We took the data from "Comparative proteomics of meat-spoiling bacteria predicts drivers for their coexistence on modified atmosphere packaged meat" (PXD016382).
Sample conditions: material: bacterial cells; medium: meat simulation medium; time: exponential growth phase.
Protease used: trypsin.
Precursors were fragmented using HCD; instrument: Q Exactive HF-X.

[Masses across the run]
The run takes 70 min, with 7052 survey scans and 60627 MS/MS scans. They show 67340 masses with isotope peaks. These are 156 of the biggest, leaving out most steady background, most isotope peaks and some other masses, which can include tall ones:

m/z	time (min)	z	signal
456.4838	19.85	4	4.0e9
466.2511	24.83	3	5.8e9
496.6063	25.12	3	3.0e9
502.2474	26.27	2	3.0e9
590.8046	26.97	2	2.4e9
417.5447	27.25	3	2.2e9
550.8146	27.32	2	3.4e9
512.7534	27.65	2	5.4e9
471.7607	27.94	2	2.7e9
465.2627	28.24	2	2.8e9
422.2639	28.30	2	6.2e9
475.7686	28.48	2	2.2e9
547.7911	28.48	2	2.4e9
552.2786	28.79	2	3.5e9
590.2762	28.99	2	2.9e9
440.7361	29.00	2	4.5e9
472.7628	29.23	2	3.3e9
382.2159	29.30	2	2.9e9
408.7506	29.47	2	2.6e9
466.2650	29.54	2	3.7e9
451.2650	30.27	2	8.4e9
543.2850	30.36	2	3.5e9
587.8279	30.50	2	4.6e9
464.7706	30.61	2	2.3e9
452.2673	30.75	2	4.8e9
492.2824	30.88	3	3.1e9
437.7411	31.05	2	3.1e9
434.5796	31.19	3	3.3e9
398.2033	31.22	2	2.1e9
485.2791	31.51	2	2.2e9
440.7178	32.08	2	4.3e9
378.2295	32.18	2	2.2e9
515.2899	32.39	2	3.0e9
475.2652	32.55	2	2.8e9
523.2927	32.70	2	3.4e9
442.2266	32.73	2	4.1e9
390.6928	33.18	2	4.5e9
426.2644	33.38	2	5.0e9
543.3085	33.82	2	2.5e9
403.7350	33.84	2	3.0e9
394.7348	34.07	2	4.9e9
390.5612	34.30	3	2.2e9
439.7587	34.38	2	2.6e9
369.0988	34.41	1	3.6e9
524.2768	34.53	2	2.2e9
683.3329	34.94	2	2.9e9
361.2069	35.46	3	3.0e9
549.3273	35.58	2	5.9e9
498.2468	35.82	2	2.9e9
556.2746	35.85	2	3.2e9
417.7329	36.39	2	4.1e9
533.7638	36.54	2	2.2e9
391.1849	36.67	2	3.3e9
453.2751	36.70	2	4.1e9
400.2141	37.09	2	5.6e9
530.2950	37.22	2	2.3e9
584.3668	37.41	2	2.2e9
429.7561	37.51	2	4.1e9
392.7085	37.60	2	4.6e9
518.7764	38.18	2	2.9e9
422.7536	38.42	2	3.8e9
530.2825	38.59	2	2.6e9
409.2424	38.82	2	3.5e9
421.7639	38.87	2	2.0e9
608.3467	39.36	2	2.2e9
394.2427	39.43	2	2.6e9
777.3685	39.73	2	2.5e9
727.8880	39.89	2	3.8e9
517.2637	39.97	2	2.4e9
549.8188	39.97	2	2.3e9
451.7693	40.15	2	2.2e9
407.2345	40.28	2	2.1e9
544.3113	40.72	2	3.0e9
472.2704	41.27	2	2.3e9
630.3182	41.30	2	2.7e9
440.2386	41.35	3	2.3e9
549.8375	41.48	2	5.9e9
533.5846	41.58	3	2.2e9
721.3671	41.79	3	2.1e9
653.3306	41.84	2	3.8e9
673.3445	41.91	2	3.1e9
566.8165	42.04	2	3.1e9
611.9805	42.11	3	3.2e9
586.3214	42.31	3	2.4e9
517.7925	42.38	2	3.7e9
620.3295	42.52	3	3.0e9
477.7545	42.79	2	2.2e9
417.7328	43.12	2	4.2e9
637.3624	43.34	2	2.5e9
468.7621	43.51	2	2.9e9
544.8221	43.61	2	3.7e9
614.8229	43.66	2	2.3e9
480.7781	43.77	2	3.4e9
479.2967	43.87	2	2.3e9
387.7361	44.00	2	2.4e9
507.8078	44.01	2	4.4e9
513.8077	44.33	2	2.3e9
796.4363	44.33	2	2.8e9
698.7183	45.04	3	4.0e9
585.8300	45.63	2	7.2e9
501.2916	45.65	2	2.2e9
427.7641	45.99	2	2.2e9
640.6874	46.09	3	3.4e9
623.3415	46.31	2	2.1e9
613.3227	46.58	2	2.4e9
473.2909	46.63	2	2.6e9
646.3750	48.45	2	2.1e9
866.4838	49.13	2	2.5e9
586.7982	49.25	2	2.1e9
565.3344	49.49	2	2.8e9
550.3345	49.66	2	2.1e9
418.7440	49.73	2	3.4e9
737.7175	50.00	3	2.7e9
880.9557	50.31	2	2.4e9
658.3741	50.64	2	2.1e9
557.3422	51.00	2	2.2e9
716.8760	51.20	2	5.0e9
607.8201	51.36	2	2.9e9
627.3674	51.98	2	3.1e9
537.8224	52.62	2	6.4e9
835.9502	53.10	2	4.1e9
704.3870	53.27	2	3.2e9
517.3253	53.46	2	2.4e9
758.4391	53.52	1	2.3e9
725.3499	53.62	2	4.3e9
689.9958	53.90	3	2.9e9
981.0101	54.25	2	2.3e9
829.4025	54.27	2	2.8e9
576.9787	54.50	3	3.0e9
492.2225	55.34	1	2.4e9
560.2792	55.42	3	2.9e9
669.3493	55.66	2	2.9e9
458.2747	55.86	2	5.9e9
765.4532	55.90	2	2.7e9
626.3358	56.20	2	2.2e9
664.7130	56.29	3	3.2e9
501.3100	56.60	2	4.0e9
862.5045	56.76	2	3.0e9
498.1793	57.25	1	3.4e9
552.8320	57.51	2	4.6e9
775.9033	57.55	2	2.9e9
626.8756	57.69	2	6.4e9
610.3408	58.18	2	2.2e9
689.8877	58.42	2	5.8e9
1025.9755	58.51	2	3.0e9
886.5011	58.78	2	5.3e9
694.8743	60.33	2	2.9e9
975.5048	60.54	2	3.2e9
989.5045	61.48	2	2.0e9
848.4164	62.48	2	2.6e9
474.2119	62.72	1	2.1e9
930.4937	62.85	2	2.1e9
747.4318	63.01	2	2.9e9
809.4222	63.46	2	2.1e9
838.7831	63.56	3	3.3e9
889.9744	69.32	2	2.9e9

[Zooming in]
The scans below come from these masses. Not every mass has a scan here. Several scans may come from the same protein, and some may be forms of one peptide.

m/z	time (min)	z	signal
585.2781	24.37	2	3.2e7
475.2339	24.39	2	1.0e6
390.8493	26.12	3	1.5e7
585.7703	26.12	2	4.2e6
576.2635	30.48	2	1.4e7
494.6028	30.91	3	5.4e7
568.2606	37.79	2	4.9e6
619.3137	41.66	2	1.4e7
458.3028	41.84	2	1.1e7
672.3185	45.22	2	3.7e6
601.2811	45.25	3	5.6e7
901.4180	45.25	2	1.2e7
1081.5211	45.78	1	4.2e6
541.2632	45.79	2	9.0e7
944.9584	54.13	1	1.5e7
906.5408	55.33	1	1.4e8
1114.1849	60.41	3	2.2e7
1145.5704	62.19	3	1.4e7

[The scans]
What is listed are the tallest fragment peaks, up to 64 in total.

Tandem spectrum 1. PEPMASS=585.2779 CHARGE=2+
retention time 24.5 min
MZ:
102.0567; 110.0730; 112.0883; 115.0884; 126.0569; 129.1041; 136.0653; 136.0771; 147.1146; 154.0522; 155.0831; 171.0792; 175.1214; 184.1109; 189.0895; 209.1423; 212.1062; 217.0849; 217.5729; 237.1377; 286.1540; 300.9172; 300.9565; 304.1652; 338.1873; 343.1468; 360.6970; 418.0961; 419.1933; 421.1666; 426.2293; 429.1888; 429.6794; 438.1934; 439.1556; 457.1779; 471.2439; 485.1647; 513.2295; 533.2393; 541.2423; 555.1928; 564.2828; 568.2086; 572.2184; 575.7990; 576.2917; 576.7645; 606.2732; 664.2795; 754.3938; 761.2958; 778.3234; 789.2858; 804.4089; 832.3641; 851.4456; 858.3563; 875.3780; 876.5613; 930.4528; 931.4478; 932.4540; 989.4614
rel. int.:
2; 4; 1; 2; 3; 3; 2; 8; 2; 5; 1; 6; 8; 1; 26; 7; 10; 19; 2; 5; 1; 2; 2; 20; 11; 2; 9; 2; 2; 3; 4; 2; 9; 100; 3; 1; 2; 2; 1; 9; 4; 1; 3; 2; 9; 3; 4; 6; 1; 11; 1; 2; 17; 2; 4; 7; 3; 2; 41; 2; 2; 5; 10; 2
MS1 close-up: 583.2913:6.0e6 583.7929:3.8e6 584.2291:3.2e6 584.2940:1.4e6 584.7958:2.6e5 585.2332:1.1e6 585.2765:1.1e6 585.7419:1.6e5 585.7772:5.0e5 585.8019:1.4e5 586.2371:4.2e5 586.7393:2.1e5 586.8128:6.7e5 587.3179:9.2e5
Suggested sequence: YGNDRPEYR, possible
Protein: Alpha-glucosidase (KII88_07555, A0AB35G0W7), if the peptide is right
Interpreted peaks: imm(E) (102.0567), imm(R-NH3) (112.0883), imm(Y) (136.0771), y1 (175.1214), y2 (338.1873), y5^2+ (360.6970), y4 (564.2828), prec-NH3^2+ (576.7645), b5 (606.2732), b7 (832.3641), y7-H2O (931.4478), y8-NH3 (989.4614)

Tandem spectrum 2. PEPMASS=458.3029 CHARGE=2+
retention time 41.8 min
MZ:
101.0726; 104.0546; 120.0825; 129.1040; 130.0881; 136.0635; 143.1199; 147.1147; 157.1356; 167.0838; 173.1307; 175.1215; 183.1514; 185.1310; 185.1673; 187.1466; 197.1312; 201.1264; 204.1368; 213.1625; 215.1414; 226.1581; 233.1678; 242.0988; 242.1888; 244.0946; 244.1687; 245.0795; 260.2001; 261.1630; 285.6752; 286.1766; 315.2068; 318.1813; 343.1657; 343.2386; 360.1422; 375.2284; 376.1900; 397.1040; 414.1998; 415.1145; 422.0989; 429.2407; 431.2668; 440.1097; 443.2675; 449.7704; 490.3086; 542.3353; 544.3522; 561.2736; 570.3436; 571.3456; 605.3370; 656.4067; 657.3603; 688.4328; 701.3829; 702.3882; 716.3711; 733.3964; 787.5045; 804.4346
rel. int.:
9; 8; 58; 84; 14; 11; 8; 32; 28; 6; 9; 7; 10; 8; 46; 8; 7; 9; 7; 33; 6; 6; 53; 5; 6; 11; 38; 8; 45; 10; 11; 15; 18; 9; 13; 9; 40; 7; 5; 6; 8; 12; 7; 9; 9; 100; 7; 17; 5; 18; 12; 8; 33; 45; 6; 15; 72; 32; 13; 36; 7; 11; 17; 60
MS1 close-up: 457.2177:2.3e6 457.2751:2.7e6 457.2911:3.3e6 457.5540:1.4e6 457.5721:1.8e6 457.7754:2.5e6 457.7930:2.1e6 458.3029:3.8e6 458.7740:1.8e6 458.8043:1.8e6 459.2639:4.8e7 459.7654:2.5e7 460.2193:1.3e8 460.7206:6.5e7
Suggested sequence: KVSLIDLK, probable
Protein: Alpha-glucosidase (KII88_07555, A0AB35G0W7)
Interpreted peaks: y1-H2O (129.1040), y1-NH3 (130.0881), y1 (147.1147), y2-H2O (242.1888), y2 (260.2001), b3 (315.2068), y3 (375.2284), b6 (656.4067), y6 (688.4328), y7 (787.5045)

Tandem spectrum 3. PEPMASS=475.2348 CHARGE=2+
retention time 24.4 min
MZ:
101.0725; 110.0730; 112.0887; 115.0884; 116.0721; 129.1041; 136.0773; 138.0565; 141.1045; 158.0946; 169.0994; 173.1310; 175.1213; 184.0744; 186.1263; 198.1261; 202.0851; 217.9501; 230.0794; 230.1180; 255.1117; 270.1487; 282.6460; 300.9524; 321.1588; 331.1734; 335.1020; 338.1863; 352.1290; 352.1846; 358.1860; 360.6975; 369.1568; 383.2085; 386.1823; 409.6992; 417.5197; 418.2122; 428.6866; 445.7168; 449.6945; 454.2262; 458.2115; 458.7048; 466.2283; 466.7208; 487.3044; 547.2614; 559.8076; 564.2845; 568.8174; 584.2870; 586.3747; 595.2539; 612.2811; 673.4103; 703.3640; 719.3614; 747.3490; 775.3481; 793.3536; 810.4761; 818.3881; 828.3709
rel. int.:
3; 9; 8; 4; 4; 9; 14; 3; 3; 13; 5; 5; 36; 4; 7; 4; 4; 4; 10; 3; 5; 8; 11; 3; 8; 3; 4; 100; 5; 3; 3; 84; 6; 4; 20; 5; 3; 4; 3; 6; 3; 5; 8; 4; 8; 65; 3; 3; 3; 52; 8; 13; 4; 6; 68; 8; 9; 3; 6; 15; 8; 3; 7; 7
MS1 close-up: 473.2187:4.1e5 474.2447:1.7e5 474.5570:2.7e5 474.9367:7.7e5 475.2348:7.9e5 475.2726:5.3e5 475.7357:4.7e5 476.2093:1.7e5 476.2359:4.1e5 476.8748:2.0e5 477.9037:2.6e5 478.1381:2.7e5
Suggested sequence: NDRPEYR, confident
Protein: Alpha-glucosidase (KII88_07555, A0AB35G0W7)
Interpreted peaks: imm(R-NH3) (112.0887), imm(Y) (136.0773), y1-NH3 (158.0946), y1 (175.1213), a2 (202.0851), b2 (230.0794), y4^2+ (282.6460), y2-NH3 (321.1588), y2 (338.1863), y5-NH3^2+ (352.1846), a3 (358.1860), y5^2+ (360.6975), b3-NH3 (369.1568), internal RPE (383.2085), b3 (386.1823), y6-NH3^2+ (409.6992), y6^2+ (418.2122), prec-H2O^2+ (466.2283), prec-NH3^2+ (466.7208), y4-NH3 (547.2614), y4 (564.2845), a5 (584.2870), b5-NH3 (595.2539), b5 (612.2811), y5-NH3 (703.3640), a6 (747.3490), b6 (775.3481), y6-NH3 (818.3881)

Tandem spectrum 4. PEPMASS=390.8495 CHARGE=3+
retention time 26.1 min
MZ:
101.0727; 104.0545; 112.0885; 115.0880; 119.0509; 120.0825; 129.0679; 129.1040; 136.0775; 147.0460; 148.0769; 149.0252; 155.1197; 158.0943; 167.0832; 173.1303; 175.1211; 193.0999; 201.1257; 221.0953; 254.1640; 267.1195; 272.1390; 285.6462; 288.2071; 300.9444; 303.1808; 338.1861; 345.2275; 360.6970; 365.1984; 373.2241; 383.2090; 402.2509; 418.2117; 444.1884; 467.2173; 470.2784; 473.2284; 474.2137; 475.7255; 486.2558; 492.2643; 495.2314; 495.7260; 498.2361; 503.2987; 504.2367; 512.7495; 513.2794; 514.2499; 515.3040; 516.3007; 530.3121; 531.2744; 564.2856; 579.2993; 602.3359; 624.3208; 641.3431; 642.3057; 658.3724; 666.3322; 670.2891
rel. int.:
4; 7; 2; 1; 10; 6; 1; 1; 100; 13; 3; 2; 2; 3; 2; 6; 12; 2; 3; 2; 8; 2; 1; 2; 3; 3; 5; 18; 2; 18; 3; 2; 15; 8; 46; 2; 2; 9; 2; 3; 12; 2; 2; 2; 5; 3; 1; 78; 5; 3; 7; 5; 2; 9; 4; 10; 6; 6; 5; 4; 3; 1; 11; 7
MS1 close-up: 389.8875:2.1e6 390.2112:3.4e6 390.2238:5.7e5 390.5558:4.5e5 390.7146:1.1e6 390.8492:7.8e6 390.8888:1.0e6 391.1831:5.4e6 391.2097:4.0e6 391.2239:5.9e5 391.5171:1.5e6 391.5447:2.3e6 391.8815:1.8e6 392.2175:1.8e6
Relative to scan 3, this peptide measures about 221.07 Da heavier. Shared peaks include scan 3's y1, y2, y4, y5^2+ and y6^2+.
Suggested sequence: YGN[+0.9840]DRPEYR, confident
Protein: Alpha-glucosidase (KII88_07555, A0AB35G0W7)
Interpreted peaks: imm(R-NH3) (112.0885), imm(Y) (136.0775), y1-NH3 (158.0943), y1 (175.1211), a2 (193.0999), b2 (221.0953), internal RP (254.1640), internal DR (272.1390), y2 (338.1861), y5^2+ (360.6970), internal RPE-H2O (365.1984), internal RPE (383.2090), y6^2+ (418.2117), internal GN[+0.9840]DR (444.1884), y7-NH3^2+ (467.2173), y7^2+ (475.7255), y8-H2O^2+ (495.2314), y8-NH3^2+ (495.7260), internal DRPE (498.2361), y8^2+ (504.2367), y4 (564.2856)

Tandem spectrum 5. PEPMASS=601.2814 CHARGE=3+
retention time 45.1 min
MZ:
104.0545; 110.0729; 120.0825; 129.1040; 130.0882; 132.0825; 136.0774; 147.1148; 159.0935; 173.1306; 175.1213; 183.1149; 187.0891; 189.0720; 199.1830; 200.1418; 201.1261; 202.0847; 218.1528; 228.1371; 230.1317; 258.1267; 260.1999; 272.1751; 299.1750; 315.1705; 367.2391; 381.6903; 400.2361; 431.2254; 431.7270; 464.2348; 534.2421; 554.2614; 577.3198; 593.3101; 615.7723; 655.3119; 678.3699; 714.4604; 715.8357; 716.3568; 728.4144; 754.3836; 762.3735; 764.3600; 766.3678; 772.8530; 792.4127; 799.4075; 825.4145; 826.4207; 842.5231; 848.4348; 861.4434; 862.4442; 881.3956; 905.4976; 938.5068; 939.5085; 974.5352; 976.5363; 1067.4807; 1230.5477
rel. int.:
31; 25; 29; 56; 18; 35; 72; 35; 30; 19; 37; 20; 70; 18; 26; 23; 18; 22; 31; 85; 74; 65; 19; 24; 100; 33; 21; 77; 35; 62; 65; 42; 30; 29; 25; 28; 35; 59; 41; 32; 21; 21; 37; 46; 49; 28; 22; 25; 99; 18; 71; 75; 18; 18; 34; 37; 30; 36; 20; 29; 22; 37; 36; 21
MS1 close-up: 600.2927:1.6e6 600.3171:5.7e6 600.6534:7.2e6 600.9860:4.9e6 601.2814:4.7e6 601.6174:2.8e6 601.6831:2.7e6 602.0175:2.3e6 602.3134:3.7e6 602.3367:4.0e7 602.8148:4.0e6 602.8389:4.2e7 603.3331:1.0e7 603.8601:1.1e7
Suggested sequence: AWNSLYWDNHDQPR, confident
Protein: Alpha-glucosidase (KII88_07555, A0AB35G0W7)
Interpreted peaks: imm(H) (110.0729), imm(Y) (136.0774), imm(W) (159.0935), y1 (175.1213), a2 (230.1317), b2 (258.1267), y2 (272.1751), internal NSL (315.1705), y3 (400.2361), y8^2+ (534.2421), y9^2+ (615.7723), y11^2+ (715.8357), y6 (766.3678), y12^2+ (772.8530), y7 (881.3956), y8 (1067.4807), y9 (1230.5477)

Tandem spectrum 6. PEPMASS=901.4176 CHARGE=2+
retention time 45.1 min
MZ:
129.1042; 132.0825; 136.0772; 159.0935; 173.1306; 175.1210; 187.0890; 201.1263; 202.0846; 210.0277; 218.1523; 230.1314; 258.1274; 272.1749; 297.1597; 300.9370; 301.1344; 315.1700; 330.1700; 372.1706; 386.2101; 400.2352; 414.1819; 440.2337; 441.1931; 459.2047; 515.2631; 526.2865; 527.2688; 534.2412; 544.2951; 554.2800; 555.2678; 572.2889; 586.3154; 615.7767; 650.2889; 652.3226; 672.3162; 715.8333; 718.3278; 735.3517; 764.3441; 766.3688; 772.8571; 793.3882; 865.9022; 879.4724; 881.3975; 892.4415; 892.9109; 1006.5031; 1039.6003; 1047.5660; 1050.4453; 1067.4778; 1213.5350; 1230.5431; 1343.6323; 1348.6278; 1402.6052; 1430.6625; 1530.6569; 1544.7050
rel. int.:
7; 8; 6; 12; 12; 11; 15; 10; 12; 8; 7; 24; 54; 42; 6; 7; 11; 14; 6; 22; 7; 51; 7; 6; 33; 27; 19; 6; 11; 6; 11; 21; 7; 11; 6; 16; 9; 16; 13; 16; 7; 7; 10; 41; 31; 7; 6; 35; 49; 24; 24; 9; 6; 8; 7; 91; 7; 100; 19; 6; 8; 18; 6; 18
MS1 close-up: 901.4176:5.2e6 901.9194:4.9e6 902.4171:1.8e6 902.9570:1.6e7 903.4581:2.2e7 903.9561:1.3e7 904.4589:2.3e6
The same neutral mass as scan 5, in a different charge state and at about the same time. The peaks in common include that scan's y6, y7, y8, y8^2+, y9, y9^2+, y11^2+ and y12^2+.
Suggested sequence: AWNSLYWDNHDQPR, confident
Protein: Alpha-glucosidase (KII88_07555, A0AB35G0W7)
Interpreted peaks: imm(Y) (136.0772), imm(W) (159.0935), internal SL-CO (173.1306), y1 (175.1210), internal SL (201.1263), internal NS (202.0846), a2 (230.1314), b2 (258.1274), y2 (272.1749), internal NSL-H2O (297.1597), internal WN (301.1344), internal NSL (315.1700), b3 (372.1706), y3 (400.2352), b4 (459.2047), y4 (515.2631), y8^2+ (534.2412), a5 (544.2951), b5-H2O (554.2800), b5-NH3 (555.2678), b5 (572.2889), y9^2+ (615.7767), y5 (652.3226), y10^2+ (672.3162), y11^2+ (715.8333), b6-NH3 (718.3278), b6 (735.3517), y12-NH3^2+ (764.3441), y6 (766.3688), y12^2+ (772.8571), y13^2+ (865.9022), y7 (881.3975), prec-NH3^2+ (892.9109), y8-NH3 (1050.4453), y8 (1067.4778), y9 (1230.5431), y10 (1343.6323), b11 (1402.6052), y11 (1430.6625), b12 (1530.6569), y12 (1544.7050)

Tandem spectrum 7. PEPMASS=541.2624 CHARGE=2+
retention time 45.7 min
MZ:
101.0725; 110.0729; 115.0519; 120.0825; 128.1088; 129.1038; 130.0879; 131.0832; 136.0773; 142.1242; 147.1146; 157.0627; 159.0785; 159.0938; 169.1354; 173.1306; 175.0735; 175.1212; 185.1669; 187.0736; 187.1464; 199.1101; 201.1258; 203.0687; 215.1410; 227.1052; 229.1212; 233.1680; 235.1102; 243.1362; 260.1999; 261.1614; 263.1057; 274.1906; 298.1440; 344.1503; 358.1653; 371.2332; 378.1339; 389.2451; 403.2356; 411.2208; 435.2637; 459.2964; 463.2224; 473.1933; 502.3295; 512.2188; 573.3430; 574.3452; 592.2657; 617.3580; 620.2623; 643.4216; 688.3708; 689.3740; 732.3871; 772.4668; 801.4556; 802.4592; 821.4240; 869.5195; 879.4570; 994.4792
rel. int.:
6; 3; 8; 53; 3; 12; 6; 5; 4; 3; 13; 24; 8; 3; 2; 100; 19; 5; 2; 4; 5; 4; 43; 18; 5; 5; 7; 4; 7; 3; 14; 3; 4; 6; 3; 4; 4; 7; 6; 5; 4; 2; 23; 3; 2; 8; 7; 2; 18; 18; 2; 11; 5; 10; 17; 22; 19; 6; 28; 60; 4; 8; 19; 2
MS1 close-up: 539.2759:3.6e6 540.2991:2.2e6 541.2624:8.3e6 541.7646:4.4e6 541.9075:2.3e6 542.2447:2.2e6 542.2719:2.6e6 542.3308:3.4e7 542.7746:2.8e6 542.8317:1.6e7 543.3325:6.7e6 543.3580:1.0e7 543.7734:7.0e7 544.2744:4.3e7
Suggested sequence: SDFDDIEIK, confident
Protein: Alpha-glucosidase (KII88_07555, A0AB35G0W7)
Interpreted peaks: imm(F) (120.0825), y1-H2O (129.1038), y1-NH3 (130.0879), y1 (147.1146), a2 (175.0735), b2 (203.0687), y2 (260.1999), internal DDI (344.1503), internal DIE (358.1653), y3-H2O (371.2332), internal DFD (378.1339), y3 (389.2451), internal DDIE (473.1933), y4 (502.3295), y5 (617.3580), y6 (732.3871), y7 (879.4570), y8 (994.4792)

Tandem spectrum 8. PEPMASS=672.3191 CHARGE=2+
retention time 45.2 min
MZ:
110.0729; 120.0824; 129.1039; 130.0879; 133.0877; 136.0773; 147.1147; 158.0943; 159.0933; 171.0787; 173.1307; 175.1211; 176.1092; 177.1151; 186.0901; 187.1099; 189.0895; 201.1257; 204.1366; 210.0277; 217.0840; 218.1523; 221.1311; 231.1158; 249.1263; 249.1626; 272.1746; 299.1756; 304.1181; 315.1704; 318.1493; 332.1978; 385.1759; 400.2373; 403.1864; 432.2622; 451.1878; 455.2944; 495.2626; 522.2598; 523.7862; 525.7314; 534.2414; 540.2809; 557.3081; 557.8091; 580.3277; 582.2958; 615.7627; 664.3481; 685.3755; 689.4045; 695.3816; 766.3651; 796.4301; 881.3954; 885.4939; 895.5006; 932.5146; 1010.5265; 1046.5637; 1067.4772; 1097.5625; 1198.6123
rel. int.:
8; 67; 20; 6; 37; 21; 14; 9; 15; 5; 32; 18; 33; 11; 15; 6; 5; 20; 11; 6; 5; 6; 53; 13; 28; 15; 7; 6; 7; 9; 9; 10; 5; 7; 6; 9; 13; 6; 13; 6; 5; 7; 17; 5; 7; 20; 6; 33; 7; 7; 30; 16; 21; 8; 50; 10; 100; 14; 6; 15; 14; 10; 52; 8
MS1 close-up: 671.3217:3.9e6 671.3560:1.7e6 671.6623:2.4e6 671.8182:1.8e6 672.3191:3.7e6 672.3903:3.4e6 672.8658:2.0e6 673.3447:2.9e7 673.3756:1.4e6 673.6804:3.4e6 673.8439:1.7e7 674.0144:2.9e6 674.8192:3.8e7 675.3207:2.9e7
Against scan 6, this peptide measures about 458.20 Da lighter. Shared peaks include that scan's y1, y2, y3, y6, y7, y8 and y8^2+.
Suggested sequence: LYWDNHDQPR, probable
Protein: Alpha-glucosidase (KII88_07555, A0AB35G0W7)
Interpreted peaks: imm(H) (110.0729), imm(Y) (136.0773), y1-NH3 (158.0943), imm(W) (159.0933), y1 (175.1211), a2 (249.1626), y2 (272.1746), y5-NH3^2+ (318.1493), y3 (400.2373), y8-NH3^2+ (525.7314), y8^2+ (534.2414), y6 (766.3651), y7 (881.3954), y8 (1067.4772)

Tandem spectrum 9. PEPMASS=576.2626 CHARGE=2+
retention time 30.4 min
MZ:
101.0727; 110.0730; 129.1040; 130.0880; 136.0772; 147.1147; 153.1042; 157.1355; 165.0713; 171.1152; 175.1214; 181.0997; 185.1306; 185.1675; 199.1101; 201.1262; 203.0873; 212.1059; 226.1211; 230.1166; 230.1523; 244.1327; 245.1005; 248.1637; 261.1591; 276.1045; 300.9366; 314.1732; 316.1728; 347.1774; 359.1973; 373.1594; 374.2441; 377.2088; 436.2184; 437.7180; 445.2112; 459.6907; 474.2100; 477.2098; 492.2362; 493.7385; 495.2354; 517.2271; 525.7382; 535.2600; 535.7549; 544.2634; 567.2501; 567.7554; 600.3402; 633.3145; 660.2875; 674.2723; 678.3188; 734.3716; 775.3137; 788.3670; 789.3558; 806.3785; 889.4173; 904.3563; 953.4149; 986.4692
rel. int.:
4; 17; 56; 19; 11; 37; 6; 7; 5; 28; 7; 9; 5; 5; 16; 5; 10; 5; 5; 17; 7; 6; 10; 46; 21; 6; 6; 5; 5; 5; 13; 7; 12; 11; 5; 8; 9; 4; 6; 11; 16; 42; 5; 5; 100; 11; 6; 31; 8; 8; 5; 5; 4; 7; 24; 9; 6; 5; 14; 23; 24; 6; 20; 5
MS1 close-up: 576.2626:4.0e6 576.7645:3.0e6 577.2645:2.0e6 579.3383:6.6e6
Suggested sequence: TPM[+15.9949]QWDETK, confident
Protein: Alpha-glucosidase (KII88_07555, A0AB35G0W7)
Interpreted peaks: imm(Q) (101.0727), y1-H2O (129.1040), y1-NH3 (130.0880), y1 (147.1147), a2 (171.1152), b2-H2O (181.0997), b2 (199.1101), y2-H2O (230.1523), internal PM[+15.9949] (245.1005), y2 (248.1637), internal M[+15.9949]Q (276.1045), y3-H2O (359.1973), internal PM[+15.9949]Q (373.1594), y3 (377.2088), y7-CH4SO^2+ (445.2112), b4 (474.2100), y7^2+ (477.2098), y4 (492.2362), y8-CH4SO^2+ (493.7385), y8-NH3^2+ (517.2271), y8^2+ (525.7382), prec-CH4SO^2+ (544.2634), prec-NH3^2+ (567.7554), b5 (660.2875), internal PM[+15.9949]QWD (674.2723), y5 (678.3188), b6 (775.3137), y6-H2O (788.3670), y6-NH3 (789.3558), y6 (806.3785), y7-CH4SO (889.4173), b7 (904.3563), y7 (953.4149), y8-CH4SO (986.4692)

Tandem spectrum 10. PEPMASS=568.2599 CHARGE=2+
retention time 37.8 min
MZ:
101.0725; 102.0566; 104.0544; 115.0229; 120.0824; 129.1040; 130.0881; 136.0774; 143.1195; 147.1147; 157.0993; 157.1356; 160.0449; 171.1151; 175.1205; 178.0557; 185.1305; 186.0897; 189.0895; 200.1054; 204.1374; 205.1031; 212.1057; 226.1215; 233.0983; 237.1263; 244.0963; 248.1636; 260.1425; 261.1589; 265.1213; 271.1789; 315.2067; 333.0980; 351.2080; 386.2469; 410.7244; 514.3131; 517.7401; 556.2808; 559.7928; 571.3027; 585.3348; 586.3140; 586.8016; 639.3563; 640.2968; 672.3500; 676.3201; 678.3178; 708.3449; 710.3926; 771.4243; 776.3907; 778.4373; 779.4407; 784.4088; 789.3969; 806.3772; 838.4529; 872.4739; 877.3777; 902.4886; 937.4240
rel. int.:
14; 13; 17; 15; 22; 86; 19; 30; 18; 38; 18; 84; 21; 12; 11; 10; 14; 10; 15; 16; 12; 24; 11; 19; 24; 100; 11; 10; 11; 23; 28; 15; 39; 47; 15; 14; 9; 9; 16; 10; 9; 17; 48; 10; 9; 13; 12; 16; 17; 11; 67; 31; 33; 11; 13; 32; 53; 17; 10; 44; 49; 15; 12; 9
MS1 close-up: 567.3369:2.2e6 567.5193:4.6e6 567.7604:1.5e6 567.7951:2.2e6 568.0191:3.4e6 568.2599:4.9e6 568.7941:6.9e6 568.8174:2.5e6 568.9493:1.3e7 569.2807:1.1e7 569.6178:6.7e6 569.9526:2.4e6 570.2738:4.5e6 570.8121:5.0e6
Relative to scan 9, this peptide measures about 16.01 Da lighter. Shared peaks include scan 9's y1, y2, y5 and y6. Moved by the same mass, divided by the ion's charge: that scan's y7 to 937.4240, y8^2+ to 517.7401.
Suggested sequence: TPMQWDETK, probable
Protein: Alpha-glucosidase (KII88_07555, A0AB35G0W7)
Interpreted peaks: imm(Q) (101.0725), imm(E) (102.0566), imm(M) (104.0544), y1-H2O (129.1040), y1-NH3 (130.0881), y1 (147.1147), a2 (171.1151), y2 (248.1636), y8^2+ (517.7401), y5 (678.3178), y6 (806.3772), y7 (937.4240)
Probable second peptide in the scan: TYTWAQAPAK, charge 2, m/z 568.80; its peaks: b2 (265.1213), y3 (315.2067), y4 (386.2469), y7 (771.4243), y8 (872.4739)

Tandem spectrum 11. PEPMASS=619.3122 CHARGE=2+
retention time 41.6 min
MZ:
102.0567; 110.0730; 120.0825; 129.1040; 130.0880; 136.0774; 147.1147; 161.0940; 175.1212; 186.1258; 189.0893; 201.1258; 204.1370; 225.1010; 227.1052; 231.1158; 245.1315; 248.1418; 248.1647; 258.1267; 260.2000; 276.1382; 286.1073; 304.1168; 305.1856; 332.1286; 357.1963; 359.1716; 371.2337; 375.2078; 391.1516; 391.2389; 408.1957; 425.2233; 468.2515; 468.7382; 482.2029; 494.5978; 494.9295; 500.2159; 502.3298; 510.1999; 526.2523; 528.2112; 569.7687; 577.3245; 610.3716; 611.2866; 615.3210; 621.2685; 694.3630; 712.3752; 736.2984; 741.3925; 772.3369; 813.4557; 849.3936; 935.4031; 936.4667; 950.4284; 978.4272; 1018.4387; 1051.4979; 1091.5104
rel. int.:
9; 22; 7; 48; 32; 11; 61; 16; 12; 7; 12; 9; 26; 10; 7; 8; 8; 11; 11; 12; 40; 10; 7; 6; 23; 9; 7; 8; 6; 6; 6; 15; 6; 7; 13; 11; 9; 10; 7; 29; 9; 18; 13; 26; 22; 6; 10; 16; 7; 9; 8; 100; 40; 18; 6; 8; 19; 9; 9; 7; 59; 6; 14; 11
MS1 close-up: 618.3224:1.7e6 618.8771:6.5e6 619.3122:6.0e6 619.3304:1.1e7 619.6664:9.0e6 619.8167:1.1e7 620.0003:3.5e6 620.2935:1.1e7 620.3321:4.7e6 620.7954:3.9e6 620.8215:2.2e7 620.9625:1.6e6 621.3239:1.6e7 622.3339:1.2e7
Relative to scan 7, the neutral mass is about 156.10 Da heavier. The peaks in common include that scan's y1, y2 and y4. Moved by the same mass: scan 7's b2 to 359.1716 (b3 here).
Suggested sequence: RSDFDDIEIK, confident
Protein: Alpha-glucosidase (KII88_07555, A0AB35G0W7)
Interpreted peaks: imm(E) (102.0567), imm(F) (120.0825), y1-H2O (129.1040), y1-NH3 (130.0880), y1 (147.1147), y2 (260.2000), b3 (359.1716), y3-H2O (371.2337), y4 (502.3298), b5 (621.2685), b6 (736.2984), a8 (950.4284), b8 (978.4272), b9 (1091.5104)

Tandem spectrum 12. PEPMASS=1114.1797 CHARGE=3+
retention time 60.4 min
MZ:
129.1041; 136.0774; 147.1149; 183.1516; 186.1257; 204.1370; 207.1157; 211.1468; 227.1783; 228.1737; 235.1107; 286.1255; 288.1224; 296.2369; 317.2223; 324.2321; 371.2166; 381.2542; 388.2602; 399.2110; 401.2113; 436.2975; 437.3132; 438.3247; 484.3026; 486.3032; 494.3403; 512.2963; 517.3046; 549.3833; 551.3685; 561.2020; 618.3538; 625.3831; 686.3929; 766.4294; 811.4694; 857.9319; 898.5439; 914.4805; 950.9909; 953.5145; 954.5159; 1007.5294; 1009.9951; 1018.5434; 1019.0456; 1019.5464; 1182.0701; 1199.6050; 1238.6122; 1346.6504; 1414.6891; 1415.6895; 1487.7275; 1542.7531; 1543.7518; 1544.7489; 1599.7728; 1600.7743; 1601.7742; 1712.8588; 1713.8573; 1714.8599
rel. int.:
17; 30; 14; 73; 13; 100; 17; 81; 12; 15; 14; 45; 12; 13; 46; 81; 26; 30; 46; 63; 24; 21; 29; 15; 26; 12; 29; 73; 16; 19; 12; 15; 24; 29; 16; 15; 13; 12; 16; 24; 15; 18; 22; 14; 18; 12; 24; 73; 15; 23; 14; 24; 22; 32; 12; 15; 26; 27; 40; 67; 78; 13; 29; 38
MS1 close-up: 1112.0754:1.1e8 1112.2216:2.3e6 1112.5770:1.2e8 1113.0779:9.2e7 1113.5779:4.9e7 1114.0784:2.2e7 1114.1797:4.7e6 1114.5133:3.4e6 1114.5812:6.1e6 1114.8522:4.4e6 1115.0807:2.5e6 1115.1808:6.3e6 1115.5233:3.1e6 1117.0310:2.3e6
Suggested sequence: YADNNASELNMVFQFEHMGLDNNPNSALGK, probable
Protein: Alpha-glucosidase (KII88_07555, A0AB35G0W7)
Interpreted peaks: y1-H2O (129.1041), imm(Y) (136.0774), y1 (147.1149), y2-H2O (186.1257), y2 (204.1370), a2 (207.1157), b2 (235.1107), internal ASE (288.1224), y3 (317.2223), y4 (388.2602), internal ASEL (401.2113), b5-NH3 (561.2020), y7 (686.3929), y9 (914.4805), y18^2+ (1009.9951), y21^2+ (1182.0701), y22^2+ (1238.6122), y24^2+ (1346.6504)

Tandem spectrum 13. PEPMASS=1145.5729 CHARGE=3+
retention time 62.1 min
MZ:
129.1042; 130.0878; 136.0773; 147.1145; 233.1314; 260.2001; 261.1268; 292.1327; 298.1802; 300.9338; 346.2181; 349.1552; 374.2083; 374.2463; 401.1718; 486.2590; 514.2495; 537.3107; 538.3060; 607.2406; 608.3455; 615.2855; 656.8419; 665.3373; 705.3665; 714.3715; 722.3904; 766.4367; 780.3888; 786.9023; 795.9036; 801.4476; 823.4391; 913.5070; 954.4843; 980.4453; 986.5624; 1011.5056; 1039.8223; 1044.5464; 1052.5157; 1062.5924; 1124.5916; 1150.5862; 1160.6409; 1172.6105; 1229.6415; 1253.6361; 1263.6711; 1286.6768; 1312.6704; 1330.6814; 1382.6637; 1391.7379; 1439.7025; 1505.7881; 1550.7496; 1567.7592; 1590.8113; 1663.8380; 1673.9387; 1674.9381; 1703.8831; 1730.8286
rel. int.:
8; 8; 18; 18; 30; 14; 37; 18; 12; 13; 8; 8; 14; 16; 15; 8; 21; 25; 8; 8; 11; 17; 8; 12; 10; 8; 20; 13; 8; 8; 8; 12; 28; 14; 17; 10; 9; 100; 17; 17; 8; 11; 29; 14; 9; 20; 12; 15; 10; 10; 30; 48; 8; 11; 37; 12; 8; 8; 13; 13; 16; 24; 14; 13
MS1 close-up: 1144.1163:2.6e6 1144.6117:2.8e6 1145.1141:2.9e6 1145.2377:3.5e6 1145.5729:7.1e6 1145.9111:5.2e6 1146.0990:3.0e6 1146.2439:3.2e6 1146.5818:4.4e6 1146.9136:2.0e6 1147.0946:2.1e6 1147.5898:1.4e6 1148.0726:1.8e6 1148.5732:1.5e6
Suggested sequence: MVATLLHFMQGTPYIYQGEEIGMTNAYNLK as its M+1 isotope, confident
Protein: Alpha-glucosidase (KII88_07555, A0AB35G0W7)
Interpreted peaks: y1-H2O (129.1042), y1-NH3 (130.0878), imm(Y) (136.0773), y1 (147.1145), internal PY-CO (233.1314), y2 (260.2001), internal PY (261.1268), internal YQ (292.1327), internal YQG (349.1552), y3 (374.2463), y4 (537.3107), y5 (608.3455), b12-H2O^2+ (656.8419), internal PYIYQ (665.3373), y6-NH3 (705.3665), b13^2+ (714.3715), y6 (722.3904), b7 (766.4367), b14-H2O^2+ (786.9023), b14^2+ (795.9036), y7 (823.4391), b8 (913.5070), y8 (954.4843), y9 (1011.5056), b9 (1044.5464), y18^2+ (1052.5157), y10 (1124.5916), b10 (1172.6105), b11 (1229.6415), y11 (1253.6361), b12-H2O (1312.6704), b12 (1330.6814), y13 (1439.7025), y14 (1567.7592), b14 (1590.8113), b15 (1703.8831), y15 (1730.8286)

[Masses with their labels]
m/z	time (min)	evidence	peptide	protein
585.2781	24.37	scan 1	YGNDRPEYR (only a guess)	Alpha-glucosidase (A0AB35G0W7), if the peptide is right
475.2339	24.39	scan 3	NDRPEYR	Alpha-glucosidase (A0AB35G0W7)
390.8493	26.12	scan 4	YGN[+0.9840]DRPEYR	Alpha-glucosidase (A0AB35G0W7)
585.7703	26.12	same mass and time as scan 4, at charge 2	YGN[+0.9840]DRPEYR	Alpha-glucosidase (A0AB35G0W7)
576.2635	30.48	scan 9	TPM[+15.9949]QWDETK	Alpha-glucosidase (A0AB35G0W7)
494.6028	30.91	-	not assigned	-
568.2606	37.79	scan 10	TPMQWDETK	Alpha-glucosidase (A0AB35G0W7)
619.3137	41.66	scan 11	RSDFDDIEIK	Alpha-glucosidase (A0AB35G0W7)
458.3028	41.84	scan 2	KVSLIDLK	Alpha-glucosidase (A0AB35G0W7)
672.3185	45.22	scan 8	LYWDNHDQPR	Alpha-glucosidase (A0AB35G0W7)
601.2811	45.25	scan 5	AWNSLYWDNHDQPR	Alpha-glucosidase (A0AB35G0W7)
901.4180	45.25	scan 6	AWNSLYWDNHDQPR	Alpha-glucosidase (A0AB35G0W7)
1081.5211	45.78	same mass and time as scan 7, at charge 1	SDFDDIEIK	Alpha-glucosidase (A0AB35G0W7)
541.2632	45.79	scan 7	SDFDDIEIK	Alpha-glucosidase (A0AB35G0W7)
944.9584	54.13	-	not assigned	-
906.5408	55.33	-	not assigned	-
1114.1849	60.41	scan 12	YADNNASELNMVFQFEHMGLDNNPNSALGK	Alpha-glucosidase (A0AB35G0W7)
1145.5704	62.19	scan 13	MVATLLHFMQGTPYIYQGEEIGMTNAYNLK as its M+1 isotope	Alpha-glucosidase (A0AB35G0W7)

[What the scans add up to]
- Scans 2, 3, 4, 5, 6, 7, 8, 9, 10, 11, 12 and 13: 10 peptides of Alpha-glucosidase (KII88_07555, A0AB35G0W7). These scans cover residues 270-299, 304-311, 325-338, 343-351, 357-396 and 428-436 of its 558 residues. Scan 1 may belong here too.